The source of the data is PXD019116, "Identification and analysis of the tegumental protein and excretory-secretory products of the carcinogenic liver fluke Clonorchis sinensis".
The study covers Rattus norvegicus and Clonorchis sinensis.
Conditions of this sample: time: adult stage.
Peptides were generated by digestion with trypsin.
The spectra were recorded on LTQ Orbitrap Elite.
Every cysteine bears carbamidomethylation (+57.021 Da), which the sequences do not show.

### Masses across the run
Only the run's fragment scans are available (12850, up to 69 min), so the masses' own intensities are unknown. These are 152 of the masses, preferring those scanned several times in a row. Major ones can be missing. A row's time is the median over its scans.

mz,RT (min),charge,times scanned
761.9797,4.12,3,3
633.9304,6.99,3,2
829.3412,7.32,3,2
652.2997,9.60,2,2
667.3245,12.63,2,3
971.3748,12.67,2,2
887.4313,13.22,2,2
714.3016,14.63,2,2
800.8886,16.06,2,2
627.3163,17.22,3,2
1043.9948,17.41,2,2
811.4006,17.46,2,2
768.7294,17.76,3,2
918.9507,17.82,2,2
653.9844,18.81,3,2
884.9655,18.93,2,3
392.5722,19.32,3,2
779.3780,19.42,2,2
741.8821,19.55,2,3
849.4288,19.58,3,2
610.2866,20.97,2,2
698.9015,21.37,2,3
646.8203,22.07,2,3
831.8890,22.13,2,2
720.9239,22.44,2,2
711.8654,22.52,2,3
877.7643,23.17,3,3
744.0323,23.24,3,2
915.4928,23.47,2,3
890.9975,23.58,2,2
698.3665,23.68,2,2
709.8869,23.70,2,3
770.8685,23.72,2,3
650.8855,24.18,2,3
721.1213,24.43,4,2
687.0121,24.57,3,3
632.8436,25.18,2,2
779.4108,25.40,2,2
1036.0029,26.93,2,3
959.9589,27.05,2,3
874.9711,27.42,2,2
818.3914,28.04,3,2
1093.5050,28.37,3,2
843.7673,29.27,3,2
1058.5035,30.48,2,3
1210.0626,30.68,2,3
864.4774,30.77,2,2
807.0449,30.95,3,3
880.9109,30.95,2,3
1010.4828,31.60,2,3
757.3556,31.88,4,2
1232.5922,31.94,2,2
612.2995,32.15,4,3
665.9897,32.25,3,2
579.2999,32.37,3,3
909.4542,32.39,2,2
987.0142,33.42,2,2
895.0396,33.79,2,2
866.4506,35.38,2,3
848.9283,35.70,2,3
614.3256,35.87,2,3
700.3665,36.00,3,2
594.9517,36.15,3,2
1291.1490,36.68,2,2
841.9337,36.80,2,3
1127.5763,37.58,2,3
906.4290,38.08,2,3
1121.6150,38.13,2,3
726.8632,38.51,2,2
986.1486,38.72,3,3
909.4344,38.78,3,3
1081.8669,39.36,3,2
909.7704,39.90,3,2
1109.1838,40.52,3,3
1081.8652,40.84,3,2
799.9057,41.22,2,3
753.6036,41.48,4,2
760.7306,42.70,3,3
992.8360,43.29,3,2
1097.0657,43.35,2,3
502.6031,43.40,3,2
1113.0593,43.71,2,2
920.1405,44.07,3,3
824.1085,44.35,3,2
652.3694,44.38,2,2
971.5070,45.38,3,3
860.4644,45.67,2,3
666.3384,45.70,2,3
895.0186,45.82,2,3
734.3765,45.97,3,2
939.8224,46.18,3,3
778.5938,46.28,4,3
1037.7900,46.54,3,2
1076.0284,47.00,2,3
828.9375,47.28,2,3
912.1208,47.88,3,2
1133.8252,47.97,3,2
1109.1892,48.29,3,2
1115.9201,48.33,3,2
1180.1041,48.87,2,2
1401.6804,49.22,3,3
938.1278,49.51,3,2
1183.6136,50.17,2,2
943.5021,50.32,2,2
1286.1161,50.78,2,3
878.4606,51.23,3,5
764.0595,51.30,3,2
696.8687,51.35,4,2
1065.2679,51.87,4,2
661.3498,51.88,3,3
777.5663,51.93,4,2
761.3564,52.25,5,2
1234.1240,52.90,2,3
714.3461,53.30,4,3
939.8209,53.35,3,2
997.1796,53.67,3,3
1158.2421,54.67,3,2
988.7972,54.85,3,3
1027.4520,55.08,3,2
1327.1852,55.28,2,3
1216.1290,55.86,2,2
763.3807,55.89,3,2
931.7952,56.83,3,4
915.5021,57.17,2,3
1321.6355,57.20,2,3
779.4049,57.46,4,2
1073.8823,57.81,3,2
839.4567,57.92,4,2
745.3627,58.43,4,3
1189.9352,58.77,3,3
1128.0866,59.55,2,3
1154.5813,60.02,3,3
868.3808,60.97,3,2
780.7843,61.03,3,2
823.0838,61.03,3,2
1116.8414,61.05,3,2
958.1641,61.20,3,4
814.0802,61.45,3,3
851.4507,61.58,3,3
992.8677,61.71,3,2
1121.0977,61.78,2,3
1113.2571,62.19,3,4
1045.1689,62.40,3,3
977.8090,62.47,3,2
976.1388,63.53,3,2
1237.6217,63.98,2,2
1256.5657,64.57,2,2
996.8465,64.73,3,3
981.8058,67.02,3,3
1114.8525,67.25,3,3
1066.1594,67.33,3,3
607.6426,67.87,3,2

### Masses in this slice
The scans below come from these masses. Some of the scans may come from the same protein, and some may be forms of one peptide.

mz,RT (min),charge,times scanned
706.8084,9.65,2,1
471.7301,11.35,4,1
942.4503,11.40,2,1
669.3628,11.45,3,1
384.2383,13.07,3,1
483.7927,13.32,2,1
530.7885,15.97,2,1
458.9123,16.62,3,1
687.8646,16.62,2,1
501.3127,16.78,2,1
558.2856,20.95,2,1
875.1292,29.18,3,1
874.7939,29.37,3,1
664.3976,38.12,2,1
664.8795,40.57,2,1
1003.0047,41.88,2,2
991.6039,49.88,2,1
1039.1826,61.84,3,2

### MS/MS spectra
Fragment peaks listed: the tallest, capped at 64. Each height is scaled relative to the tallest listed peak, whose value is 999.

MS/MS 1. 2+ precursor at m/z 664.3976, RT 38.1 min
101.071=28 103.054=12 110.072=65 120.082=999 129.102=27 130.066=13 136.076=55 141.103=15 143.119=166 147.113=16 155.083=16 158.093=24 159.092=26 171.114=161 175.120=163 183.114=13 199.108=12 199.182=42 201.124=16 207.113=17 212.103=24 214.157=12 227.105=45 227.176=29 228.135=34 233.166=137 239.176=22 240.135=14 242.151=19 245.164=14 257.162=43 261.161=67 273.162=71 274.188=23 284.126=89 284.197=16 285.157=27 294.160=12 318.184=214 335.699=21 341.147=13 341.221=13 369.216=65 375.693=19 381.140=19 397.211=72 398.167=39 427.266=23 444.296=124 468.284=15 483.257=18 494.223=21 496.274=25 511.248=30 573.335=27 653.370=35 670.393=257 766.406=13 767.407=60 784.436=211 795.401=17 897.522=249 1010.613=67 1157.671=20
Putative peptide: GLFIINPEGIVR (confidence 0.99)
Ions assigned: 120.08: imm(F) | 143.12: a2 | 158.09: y1-NH3 | 171.11: b2 | 175.12: y1 | 199.11: int PE-CO | 199.18: int II-CO | 212.10: int NP | 227.11: int PE | 227.18: int II | 228.14: int IN | 233.17: int LF-CO | 257.16: y2-NH3 | 261.16: int LF | 274.19: y2 | 284.13: int PEG | 318.18: b3 | 335.70: y6^2 | 341.15: int NPE | 341.22: int IIN | 397.21: int PEGI | 398.17: int NPEG | 427.27: y4-NH3 | 444.30: y4 | 573.34: y5 | 653.37: y6-NH3 | 670.39: y6 | 767.41: y7-NH3 | 784.44: y7 | 897.52: y8 | 1010.61: y9 | 1157.67: y10

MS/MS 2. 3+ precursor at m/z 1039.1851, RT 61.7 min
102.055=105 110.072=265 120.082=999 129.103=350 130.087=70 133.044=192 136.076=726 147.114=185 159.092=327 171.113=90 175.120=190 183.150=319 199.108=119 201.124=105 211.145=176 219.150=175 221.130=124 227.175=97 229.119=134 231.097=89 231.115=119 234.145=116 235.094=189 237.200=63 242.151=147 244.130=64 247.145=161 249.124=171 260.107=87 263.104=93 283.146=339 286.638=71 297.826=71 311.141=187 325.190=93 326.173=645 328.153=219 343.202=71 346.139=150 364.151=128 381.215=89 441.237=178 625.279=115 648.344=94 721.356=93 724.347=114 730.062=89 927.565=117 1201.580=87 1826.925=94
Putative peptide: FYPLDFTFVCPTELIAFSDKVDEFSK (confidence 0.90)
Ions assigned: 102.06: imm(E) | 120.08: imm(F) | 129.10: y1-H2O | 130.09: y1-NH3 | 133.04: imm(C(cam)) | 136.08: imm(Y) | 147.11: y1 | 234.15: y2 | 283.15: a2 | 311.14: b2 | 326.17: int PLD | 328.15: int PTE | 346.14: int DFT-H2O | 364.15: int DFT | 381.22: y3 | 441.24: int PTEL | 625.28: y5 | 721.36: int PLDFTF | 724.35: y6 | 1201.58: y10

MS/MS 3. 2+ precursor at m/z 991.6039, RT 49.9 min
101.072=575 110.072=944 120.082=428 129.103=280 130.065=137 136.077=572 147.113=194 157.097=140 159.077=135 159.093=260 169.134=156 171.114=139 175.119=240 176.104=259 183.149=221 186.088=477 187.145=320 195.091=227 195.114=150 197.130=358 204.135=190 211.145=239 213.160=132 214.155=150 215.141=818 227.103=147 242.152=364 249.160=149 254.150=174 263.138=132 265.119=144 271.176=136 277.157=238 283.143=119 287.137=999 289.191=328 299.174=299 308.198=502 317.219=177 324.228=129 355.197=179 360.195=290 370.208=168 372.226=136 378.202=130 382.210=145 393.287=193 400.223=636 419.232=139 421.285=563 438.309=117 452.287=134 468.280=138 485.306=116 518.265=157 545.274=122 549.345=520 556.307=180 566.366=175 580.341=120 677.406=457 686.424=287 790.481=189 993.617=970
Putative peptide: ITGQLYTIVPPILQQLGK (confidence 0.90)
Ions assigned: 101.07: imm(Q) | 129.10: y1-H2O | 136.08: imm(Y) | 147.11: y1 | 187.15: a2 | 197.13: b2-H2O | 204.14: y2 | 215.14: b2 | 254.15: b3-H2O | 287.14: int TGQ | 299.17: int GQL | 308.20: int PPI | 317.22: y3 | 324.23: int PIL | 360.20: int LYT-H2O | 370.21: int LQQ | 372.23: a4 | 378.20: int LYT | 382.21: b4-H2O | 400.22: b4 | 421.29: int PPIL | 452.29: int PILQ | 549.35: int PPILQ | 556.31: y5-NH3 | 677.41: int PPILQQ | 686.42: y6 | 993.62: y9

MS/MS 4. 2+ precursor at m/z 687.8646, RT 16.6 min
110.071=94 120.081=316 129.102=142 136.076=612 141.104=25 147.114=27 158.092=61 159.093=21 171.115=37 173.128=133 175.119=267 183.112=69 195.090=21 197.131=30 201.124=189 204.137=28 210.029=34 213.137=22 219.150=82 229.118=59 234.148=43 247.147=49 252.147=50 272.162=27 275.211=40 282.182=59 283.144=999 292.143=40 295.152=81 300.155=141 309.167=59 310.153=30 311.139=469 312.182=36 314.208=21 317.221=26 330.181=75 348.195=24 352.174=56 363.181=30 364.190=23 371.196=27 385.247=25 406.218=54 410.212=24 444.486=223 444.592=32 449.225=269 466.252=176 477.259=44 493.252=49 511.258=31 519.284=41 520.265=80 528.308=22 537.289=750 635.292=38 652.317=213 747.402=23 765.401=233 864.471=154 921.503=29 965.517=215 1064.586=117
Putative peptide: YFVTVIDAPGHR (confidence 0.99)
Ions assigned: 110.07: imm(H) | 120.08: imm(F) | 136.08: imm(Y) | 158.09: y1-NH3 | 173.13: int VT-CO | 175.12: y1 | 183.11: int VT-H2O | 195.09: int GH | 201.12: int VT | 229.12: int ID | 283.14: a2 | 292.14: int PGH | 295.15: y2-NH3 | 300.16: int IDA | 311.14: b2 | 312.18: y2 | 314.21: int TVI | 330.18: int FVT-H2O | 348.20: int FVT | 352.17: y3-NH3 | 363.18: int APGH | 410.21: b3 | 449.23: y4-NH3 | 466.25: y4 | 511.26: b4 | 520.27: y5-NH3 | 537.29: y5 | 635.29: y6-NH3 | 652.32: y6 | 765.40: y7 | 864.47: y8 | 965.52: y9 | 1064.59: y10

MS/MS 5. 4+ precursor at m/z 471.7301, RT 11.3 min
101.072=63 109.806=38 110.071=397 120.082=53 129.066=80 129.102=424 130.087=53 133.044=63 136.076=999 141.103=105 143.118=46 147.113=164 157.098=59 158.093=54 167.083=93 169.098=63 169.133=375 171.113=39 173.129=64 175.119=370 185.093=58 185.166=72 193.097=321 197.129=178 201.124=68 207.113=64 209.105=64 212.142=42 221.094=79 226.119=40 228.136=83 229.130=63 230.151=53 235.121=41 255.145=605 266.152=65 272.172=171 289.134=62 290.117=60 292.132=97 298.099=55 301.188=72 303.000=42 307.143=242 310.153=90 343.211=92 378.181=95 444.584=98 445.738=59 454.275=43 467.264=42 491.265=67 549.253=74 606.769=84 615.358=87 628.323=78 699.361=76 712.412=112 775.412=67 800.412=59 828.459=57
Putative peptide: AGYAPVLDCHTAHIACK (confidence 0.99)
Ions assigned: 101.07: a2 | 110.07: imm(H) | 129.07: b2 | 129.10: y1-H2O | 130.09: y1-NH3 | 133.04: imm(C(cam)) | 136.08: imm(Y) | 147.11: y1 | 289.13: y2-H2O | 290.12: y2-NH3 | 292.13: b3 | 307.14: y2 | 310.15: int HTA | 378.18: y3 | 491.27: y4 | 549.25: y9^2 | 606.77: y10^2 | 628.32: y5 | 699.36: y6 | 800.41: y7

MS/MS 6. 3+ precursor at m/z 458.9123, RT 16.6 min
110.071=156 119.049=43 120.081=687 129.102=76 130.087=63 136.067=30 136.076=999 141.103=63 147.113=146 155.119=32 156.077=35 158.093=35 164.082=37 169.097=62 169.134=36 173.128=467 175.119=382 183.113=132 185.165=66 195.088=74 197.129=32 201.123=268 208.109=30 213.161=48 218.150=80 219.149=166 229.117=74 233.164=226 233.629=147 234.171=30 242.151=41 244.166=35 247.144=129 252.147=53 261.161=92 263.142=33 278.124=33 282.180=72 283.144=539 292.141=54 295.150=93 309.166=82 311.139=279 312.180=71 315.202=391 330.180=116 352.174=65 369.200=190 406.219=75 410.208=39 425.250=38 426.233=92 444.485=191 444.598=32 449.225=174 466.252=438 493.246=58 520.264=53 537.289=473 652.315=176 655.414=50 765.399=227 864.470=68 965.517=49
Same neutral mass as scan 4, in a different charge state and at about the same time. The peaks in common include that scan's y1, y2, y4, y5, y6, y7, y8 and y9.
Putative peptide: YFVTVIDAPGHR (confidence 0.99)
Ions assigned: 110.07: imm(H) | 120.08: imm(F) | 136.08: imm(Y) | 141.10: int AP-CO | 158.09: y1-NH3 | 169.10: int AP | 173.13: int VT-CO | 175.12: y1 | 183.11: int VT-H2O | 185.17: int VI-CO | 195.09: int GH | 201.12: int VT | 213.16: int VI | 219.15: int FV-CO | 229.12: int ID | 233.63: y4^2 | 247.14: int FV | 283.14: a2 | 292.14: int PGH | 295.15: y2-NH3 | 311.14: b2 | 312.18: y2 | 352.17: y3-NH3 | 369.20: y3 | 410.21: b3 | 449.23: y4-NH3 | 466.25: y4 | 493.25: b4-H2O | 520.26: y5-NH3 | 537.29: y5 | 652.32: y6 | 765.40: y7 | 864.47: y8 | 965.52: y9

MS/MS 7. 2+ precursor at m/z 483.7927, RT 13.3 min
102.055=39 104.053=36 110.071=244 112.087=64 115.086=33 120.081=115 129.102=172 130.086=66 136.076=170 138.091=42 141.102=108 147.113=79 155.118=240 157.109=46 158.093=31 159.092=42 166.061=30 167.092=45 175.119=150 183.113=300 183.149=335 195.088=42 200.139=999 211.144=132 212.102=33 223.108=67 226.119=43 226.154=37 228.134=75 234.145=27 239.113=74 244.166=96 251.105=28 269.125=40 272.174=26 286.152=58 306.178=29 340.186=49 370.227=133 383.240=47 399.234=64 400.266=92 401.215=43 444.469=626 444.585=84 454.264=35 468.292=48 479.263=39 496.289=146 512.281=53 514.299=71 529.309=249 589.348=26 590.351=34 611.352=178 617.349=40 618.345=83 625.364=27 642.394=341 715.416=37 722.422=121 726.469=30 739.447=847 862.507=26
Putative peptide: NLPIERPK (confidence 0.99)
Ions assigned: 102.06: imm(E) | 112.09: imm(R-NH3) | 129.10: y1-H2O | 130.09: y1-NH3 | 147.11: y1 | 183.15: int LP-CO | 200.14: a2 | 211.14: int LP | 226.15: y2-H2O | 228.13: b2 | 244.17: y2 | 286.15: int ER | 340.19: int PIE | 370.23: y6^2 | 383.24: y3-NH3 | 399.23: int IER | 400.27: y3 | 496.29: int PIER | 512.28: y4-NH3 | 529.31: y4 | 625.36: y5-NH3 | 642.39: y5 | 722.42: y6-NH3 | 739.45: y6

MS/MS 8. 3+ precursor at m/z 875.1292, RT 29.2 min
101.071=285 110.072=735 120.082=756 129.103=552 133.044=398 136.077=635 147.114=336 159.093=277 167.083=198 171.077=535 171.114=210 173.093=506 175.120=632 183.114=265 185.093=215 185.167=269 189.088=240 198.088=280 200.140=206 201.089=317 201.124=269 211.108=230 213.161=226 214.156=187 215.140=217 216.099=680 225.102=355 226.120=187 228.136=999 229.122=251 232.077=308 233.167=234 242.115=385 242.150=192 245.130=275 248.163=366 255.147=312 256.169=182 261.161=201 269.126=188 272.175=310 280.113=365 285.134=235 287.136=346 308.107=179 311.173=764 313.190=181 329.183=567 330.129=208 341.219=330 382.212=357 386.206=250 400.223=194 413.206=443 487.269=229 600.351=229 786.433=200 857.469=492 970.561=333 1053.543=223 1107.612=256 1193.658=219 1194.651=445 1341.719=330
Putative peptide: INTAVVGVSTDSHFSHLAWINTPR isolated at M+1 (confidence 0.99)
Ions assigned: 110.07: imm(H) | 120.08: imm(F) | 159.09: imm(W) | 171.08: int ST-H2O | 171.11: int AV | 173.09: int TA | 175.12: y1 | 189.09: int ST | 198.09: int NT-H2O | 200.14: a2 | 211.11: b2-NH3 | 216.10: int NT | 225.10: int SH | 228.14: b2 | 255.15: y2-NH3 | 256.17: int VVG | 269.13: int NTA-H2O | 272.18: y2 | 287.14: int NTA | 311.17: b3-H2O | 329.18: b3 | 382.21: b4-H2O | 386.21: int NTAV | 400.22: b4 | 487.27: y4 | 600.35: y5 | 786.43: y6 | 857.47: y7 | 970.56: y8 | 1053.54: y19-H2O^2 | 1107.61: y9 | 1194.65: y10 | 1341.72: y11

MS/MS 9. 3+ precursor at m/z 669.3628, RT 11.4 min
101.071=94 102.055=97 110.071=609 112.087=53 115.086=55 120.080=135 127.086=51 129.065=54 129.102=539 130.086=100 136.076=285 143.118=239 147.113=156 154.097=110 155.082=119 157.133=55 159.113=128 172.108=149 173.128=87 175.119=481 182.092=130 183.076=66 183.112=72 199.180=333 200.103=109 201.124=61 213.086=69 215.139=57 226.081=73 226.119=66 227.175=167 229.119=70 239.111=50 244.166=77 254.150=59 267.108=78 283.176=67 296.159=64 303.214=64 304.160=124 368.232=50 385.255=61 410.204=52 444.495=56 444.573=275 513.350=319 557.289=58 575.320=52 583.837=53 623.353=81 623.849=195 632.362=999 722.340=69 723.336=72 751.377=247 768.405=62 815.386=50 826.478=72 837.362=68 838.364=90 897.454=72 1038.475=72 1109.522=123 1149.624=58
Putative peptide: QALDSIDPPSRPTDKPLR (confidence 0.90)
Ions assigned: 101.07: a1 | 112.09: imm(R-NH3) | 172.11: a2 | 175.12: y1 | 182.09: b2-H2O | 183.08: b2-NH3 | 200.10: b2 | 296.16: b3-NH3 | 368.23: y3-NH3 | 385.26: y3 | 410.20: b4-H2O | 513.35: y4 | 575.32: y10-NH3^2 | 583.84: y10^2 | 623.35: y11-H2O^2 | 623.85: y11-NH3^2 | 632.36: y11^2 | 826.48: y7

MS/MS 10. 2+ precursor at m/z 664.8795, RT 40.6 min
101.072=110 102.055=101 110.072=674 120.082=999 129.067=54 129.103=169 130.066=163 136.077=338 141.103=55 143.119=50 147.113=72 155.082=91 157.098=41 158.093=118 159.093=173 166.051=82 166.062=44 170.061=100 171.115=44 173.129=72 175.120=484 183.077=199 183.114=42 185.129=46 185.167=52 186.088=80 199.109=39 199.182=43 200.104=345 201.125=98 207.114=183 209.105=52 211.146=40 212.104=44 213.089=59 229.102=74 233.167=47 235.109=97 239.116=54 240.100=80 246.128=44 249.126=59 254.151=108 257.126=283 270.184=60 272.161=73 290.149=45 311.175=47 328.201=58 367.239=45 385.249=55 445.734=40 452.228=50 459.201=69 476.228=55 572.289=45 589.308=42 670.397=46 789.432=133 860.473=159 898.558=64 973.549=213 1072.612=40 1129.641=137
Putative peptide: AQGVLASLLWDR (confidence 0.99)
Ions assigned: 101.07: imm(Q) | 158.09: y1-NH3 | 159.09: imm(W) | 175.12: y1 | 183.08: b2-NH3 | 200.10: b2 | 239.12: b3-H2O | 240.10: b3-NH3 | 254.15: int LAS-H2O | 257.13: b3 | 270.18: int GVL | 272.16: int LAS | 290.15: y2 | 385.25: int LASL | 459.20: y3-NH3 | 476.23: y3 | 572.29: y4-NH3 | 589.31: y4 | 789.43: y6 | 860.47: y7 | 973.55: y8 | 1072.61: y9 | 1129.64: y10

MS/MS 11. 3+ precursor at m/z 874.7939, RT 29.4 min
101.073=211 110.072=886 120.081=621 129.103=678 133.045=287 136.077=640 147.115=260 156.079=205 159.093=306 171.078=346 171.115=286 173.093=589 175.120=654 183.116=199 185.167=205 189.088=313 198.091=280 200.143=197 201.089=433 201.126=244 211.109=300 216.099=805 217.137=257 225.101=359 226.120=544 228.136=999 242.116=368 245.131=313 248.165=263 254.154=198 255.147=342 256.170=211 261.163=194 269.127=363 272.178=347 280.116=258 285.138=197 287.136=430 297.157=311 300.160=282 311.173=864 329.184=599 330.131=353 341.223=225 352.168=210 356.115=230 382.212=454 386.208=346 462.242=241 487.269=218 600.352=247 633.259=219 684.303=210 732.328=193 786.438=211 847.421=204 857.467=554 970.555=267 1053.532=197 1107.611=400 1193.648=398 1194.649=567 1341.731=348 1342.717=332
Putative peptide: INTAVVGVSTDSHFSHLAWINTPR (confidence 0.90)
Ions assigned: 110.07: imm(H) | 120.08: imm(F) | 159.09: imm(W) | 175.12: y1 | 200.14: a2 | 211.11: b2-NH3 | 228.14: b2 | 255.15: y2-NH3 | 269.13: int NTA-H2O | 272.18: y2 | 287.14: int NTA | 311.17: b3-H2O | 329.18: b3 | 382.21: b4-H2O | 386.21: int NTAV | 487.27: y4 | 600.35: y5 | 786.44: y6 | 857.47: y7 | 970.56: y8 | 1053.53: y19-H2O^2 | 1107.61: y9 | 1194.65: y10 | 1341.73: y11

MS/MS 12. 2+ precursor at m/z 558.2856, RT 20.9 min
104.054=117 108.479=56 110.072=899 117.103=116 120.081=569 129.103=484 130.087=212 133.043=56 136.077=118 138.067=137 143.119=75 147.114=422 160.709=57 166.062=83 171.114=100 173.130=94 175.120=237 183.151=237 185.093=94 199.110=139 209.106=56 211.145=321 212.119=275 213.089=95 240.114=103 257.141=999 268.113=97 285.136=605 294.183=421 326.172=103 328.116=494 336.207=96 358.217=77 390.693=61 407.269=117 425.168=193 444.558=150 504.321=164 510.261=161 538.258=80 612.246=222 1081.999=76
Putative peptide: HFPDDPLFK (confidence 0.99)
Ions assigned: 110.07: imm(H) | 120.08: imm(F) | 129.10: y1-H2O | 130.09: y1-NH3 | 147.11: y1 | 183.15: int PL-CO | 185.09: int PD-CO | 211.15: int PL | 213.09: int PD | 257.14: a2 | 285.14: b2 | 294.18: y2 | 326.17: int DPL | 328.12: int PDD | 358.22: int PLF | 407.27: y3 | 425.17: int PDDP | 504.32: y4 | 538.26: int PDDPL | 612.25: b5

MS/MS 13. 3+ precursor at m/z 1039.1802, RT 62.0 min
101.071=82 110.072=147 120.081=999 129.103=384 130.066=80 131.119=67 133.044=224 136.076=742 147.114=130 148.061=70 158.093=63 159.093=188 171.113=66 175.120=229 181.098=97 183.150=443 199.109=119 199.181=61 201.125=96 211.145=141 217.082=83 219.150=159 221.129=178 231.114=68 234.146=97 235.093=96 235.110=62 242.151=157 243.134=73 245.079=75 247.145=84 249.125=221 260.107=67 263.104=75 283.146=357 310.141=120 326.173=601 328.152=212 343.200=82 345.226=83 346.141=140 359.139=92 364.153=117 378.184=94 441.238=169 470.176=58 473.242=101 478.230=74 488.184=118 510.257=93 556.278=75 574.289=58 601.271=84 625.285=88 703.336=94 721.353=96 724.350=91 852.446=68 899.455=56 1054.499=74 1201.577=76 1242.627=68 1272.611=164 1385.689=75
The same precursor as scan 2 and at about the same time. Recurring here: that scan's y1, y2, y5, y6 and y10.
Putative peptide: FYPLDFTFVCPTELIAFSDKVDEFSK (confidence 0.90)
Ions assigned: 120.08: imm(F) | 129.10: y1-H2O | 133.04: imm(C(cam)) | 136.08: imm(Y) | 147.11: y1 | 234.15: y2 | 283.15: a2 | 310.14: int PTE-H2O | 326.17: int PLD | 328.15: int PTE | 343.20: int DKV | 346.14: int DFT-H2O | 359.14: int CPT | 364.15: int DFT | 441.24: int PTEL | 473.24: int PLDF | 478.23: int FSDK | 488.18: int CPTE | 510.26: y4 | 574.29: int PLDFT | 625.29: y5 | 721.35: int PLDFTF | 724.35: y6 | 852.45: y7 | 1054.50: y9 | 1201.58: y10 | 1272.61: y11 | 1385.69: y12

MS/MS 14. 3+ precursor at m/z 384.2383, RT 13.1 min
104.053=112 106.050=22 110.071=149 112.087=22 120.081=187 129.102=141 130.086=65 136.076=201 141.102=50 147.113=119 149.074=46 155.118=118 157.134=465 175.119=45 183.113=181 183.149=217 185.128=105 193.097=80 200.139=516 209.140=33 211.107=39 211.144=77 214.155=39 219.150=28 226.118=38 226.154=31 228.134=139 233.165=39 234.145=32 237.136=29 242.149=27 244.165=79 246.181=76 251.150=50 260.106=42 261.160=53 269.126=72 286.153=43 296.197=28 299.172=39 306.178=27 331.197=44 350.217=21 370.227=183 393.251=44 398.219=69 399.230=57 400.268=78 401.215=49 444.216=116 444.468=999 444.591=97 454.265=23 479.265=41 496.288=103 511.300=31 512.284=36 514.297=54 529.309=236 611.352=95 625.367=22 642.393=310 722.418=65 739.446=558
Against scan 7, this peptide measures about 184.12 Da heavier. The peaks in common include that scan's y1, y2, y3, y4, y5, y6 and y6^2.
Putative peptide: ALNLPIERPK (confidence 0.99)
Ions assigned: 112.09: imm(R-NH3) | 129.10: y1-H2O | 130.09: y1-NH3 | 147.11: y1 | 157.13: a2 | 185.13: b2 | 226.15: y2-H2O | 244.17: y2 | 299.17: b3 | 370.23: y6^2 | 400.27: y3 | 496.29: int PIER | 511.30: y4-H2O | 512.28: y4-NH3 | 529.31: y4 | 625.37: y5-NH3 | 642.39: y5 | 722.42: y6-NH3 | 739.45: y6

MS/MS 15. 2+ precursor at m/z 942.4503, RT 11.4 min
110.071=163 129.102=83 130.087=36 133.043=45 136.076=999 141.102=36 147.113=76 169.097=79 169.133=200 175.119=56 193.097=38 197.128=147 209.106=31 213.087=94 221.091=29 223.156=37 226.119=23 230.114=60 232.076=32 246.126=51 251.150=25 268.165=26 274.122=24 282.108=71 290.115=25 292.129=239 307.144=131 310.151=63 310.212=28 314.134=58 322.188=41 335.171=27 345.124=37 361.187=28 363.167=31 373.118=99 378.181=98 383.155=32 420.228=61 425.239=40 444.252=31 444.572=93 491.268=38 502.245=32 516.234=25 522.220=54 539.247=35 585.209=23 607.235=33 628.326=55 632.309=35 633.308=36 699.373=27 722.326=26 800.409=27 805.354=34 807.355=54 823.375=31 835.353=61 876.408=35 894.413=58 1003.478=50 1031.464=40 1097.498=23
Same neutral mass as scan 5, at another charge and at about the same time. Shared peaks include scan 5's b3, y1, y2, y3, y4, y5 and y7.
Putative peptide: AGYAPVLDCHTAHIACK (confidence 0.99)
Ions assigned: 110.07: imm(H) | 129.10: y1-H2O | 130.09: y1-NH3 | 133.04: imm(C(cam)) | 136.08: imm(Y) | 141.10: int AP-CO | 147.11: y1 | 169.10: int AP | 169.13: int PV-CO | 193.10: int GY-CO | 197.13: int PV | 221.09: int GY | 223.16: int HI-CO | 232.08: int AC | 251.15: int HI | 268.17: int APV | 274.12: b3-H2O | 290.12: y2-NH3 | 292.13: b3 | 307.14: y2 | 310.15: int HTA | 310.21: int PVL | 322.19: int AHI | 335.17: a4 | 363.17: b4 | 378.18: y3 | 425.24: int PVLD | 491.27: y4 | 628.33: y5 | 722.33: int PVLDCH | 800.41: y7 | 1097.50: y9

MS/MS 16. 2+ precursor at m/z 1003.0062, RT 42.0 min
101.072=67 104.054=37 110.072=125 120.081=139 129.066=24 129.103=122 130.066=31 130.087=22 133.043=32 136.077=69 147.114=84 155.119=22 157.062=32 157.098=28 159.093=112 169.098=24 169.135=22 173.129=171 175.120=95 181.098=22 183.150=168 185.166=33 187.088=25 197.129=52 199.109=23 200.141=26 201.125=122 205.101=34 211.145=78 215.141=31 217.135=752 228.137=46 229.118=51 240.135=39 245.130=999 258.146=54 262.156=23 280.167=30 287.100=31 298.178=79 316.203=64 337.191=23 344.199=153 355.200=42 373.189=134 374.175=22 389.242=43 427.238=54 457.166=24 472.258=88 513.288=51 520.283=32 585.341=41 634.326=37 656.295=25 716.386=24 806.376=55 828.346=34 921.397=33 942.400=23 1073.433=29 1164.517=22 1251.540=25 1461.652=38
Putative peptide: TVPFVPISGWN[Deamidated]GDNMLEK (confidence 0.99)
Ions assigned: 104.05: imm(M) | 120.08: imm(F) | 129.10: y1-H2O | 130.09: y1-NH3 | 147.11: y1 | 159.09: imm(W) | 173.13: a2 | 201.13: b2 | 258.15: y2-H2O | 280.17: b3-H2O | 287.10: int GDN | 298.18: b3 | 344.20: int VPF | 355.20: int PISG | 374.18: int MLE | 389.24: y3 | 427.24: b4-H2O | 520.28: y4 | 634.33: y5 | 806.38: y7 | 921.40: y8 | 1251.54: y11

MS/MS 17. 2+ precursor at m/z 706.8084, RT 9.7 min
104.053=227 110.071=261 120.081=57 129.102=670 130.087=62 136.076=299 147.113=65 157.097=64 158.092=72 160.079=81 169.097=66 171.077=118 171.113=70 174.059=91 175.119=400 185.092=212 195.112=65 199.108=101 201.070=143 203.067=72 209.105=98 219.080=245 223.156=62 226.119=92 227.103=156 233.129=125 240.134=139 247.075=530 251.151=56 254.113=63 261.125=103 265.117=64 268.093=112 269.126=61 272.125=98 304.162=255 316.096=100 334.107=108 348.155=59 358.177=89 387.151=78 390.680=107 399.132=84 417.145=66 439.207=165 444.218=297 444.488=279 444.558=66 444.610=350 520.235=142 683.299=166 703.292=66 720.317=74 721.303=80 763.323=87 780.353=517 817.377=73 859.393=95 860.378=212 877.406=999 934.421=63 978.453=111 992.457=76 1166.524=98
Putative peptide: MDSTTPPYSEER (confidence 0.99)
Ions assigned: 104.05: imm(M) | 136.08: imm(Y) | 158.09: y1-NH3 | 171.11: int TP-CO | 175.12: y1 | 195.11: int PP | 199.11: int TP | 203.07: int DS | 219.08: a2 | 233.13: int PY-CO | 247.08: b2 | 261.13: int PY | 304.16: y2 | 316.10: b3-H2O | 334.11: b3 | 348.16: int PYS | 358.18: int PPY | 390.68: y6^2 | 417.15: b4-H2O | 439.21: y7^2 | 520.24: y4 | 683.30: y5 | 703.29: int PPYSEE | 763.32: y6-NH3 | 780.35: y6 | 859.39: y7-H2O | 860.38: y7-NH3 | 877.41: y7 | 978.45: y8 | 1166.52: y10

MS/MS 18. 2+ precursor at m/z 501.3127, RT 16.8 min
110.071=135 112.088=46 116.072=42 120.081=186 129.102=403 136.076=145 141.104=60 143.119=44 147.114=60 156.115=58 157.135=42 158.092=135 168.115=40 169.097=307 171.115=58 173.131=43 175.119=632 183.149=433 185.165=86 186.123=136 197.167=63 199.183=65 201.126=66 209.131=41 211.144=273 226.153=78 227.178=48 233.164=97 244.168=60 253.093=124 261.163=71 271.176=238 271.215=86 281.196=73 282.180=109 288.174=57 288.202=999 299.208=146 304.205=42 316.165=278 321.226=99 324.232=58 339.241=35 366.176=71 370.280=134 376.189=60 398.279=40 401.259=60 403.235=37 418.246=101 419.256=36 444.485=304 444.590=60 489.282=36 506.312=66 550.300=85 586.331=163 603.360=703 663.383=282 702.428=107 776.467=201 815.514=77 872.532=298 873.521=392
Putative peptide: KPIIFDIR (confidence 0.99)
Ions assigned: 112.09: imm(R-NH3) | 120.08: imm(F) | 158.09: y1-NH3 | 175.12: y1 | 209.13: b2-NH3 | 226.15: b2 | 271.18: y2-NH3 | 288.20: y2 | 321.23: b3-H2O | 339.24: b3 | 376.19: int IFD | 403.24: y3 | 550.30: y4 | 663.38: y5 | 776.47: y6 | 873.52: y7

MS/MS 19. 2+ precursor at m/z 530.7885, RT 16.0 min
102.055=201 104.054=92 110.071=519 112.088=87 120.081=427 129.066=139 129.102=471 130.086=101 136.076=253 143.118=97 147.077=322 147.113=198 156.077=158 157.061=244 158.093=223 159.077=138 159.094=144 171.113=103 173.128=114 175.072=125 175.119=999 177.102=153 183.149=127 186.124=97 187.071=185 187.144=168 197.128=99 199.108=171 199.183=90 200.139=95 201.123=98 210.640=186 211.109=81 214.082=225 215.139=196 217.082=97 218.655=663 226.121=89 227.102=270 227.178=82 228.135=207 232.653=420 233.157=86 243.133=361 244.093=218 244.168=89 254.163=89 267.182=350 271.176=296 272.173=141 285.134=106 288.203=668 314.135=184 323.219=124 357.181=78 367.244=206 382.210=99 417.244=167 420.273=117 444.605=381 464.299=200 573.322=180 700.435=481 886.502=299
Putative peptide: SSGEGLIELR (confidence 0.99)
Ions assigned: 102.06: imm(E) | 112.09: imm(R-NH3) | 147.08: a2 | 157.06: b2-H2O | 158.09: y1-NH3 | 175.07: b2 | 175.12: y1 | 214.08: b3-H2O | 244.09: int GEG | 271.18: y2-NH3 | 288.20: y2 | 417.24: y3 | 700.44: y6 | 886.50: y8

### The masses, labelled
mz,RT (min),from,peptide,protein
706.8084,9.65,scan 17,MDSTTPPYSEER,Elongation factor 1-alpha (B1WA65)
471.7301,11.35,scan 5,AGYAPVLDCHTAHIACK,Elongation factor 1-alpha (B1WA65)
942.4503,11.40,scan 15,AGYAPVLDCHTAHIACK,Elongation factor 1-alpha (B1WA65)
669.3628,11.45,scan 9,QALDSIDPPSRPTDKPLR,Elongation factor 1-alpha (B1WA65)
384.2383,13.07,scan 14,ALNLPIERPK,Citrate synthase (A0A8T1MCD1)
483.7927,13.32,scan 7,NLPIERPK,Citrate synthase (A0A8T1MCD1)
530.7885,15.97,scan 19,SSGEGLIELR,Prohibitin (A0A3R7FTE2)
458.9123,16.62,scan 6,YFVTVIDAPGHR,Elongation factor 1-alpha (B1WA65)
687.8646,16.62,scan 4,YFVTVIDAPGHR,Elongation factor 1-alpha (B1WA65)
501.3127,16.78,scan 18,KPIIFDIR,Prohibitin (A0A3R7FTE2)
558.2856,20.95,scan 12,HFPDDPLFK,Citrate synthase (A0A8T1MCD1)
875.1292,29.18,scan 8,INTAVVGVSTDSHFSHLAWINTPR isolated at M+1,Peroxiredoxin-1 (A0A8T1MBF3)
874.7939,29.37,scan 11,INTAVVGVSTDSHFSHLAWINTPR,Peroxiredoxin-1 (A0A8T1MBF3)
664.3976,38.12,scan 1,GLFIINPEGIVR,Peroxiredoxin-1 (A0A8T1MBF3)
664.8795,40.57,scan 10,AQGVLASLLWDR,Citrate synthase (A0A8T1MCD1)
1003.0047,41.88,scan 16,TVPFVPISGWN[Deamidated]GDNMLEK,Elongation factor 1-alpha (B1WA65)
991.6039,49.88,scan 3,ITGQLYTIVPPILQQLGK,Citrate synthase (A0A8T1MCD1)
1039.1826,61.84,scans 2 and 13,FYPLDFTFVCPTELIAFSDKVDEFSK,Peroxiredoxin-1 (A0A8T1MBF3)

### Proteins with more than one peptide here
- Scans 1, 2, 8, 11 and 13: 3 peptides of Peroxiredoxin-1 (CSKR_105397, A0A8T1MBF3). These scans cover residues 66-115 and 152-163 of its 222 residues.
- Scans 3, 7, 10, 12 and 14: 5 peptides of Citrate synthase (CSKR_105539, A0A8T1MCD1). These scans cover residues 366-392 and 428-449 of its 465 residues.
- Scans 4, 5, 6, 9, 15, 16 and 17: 5 peptides of Elongation factor 1-alpha (CLF_109937, B1WA65). These scans cover residues 85-96, 155-166, 187-204, 230-247 and 355-371 of its 461 residues.
- Scans 18 and 19: 2 peptides of Prohibitin (CSKR_114392, A0A3R7FTE2). These scans cover residues 72-79 and 239-248 of its 638 residues.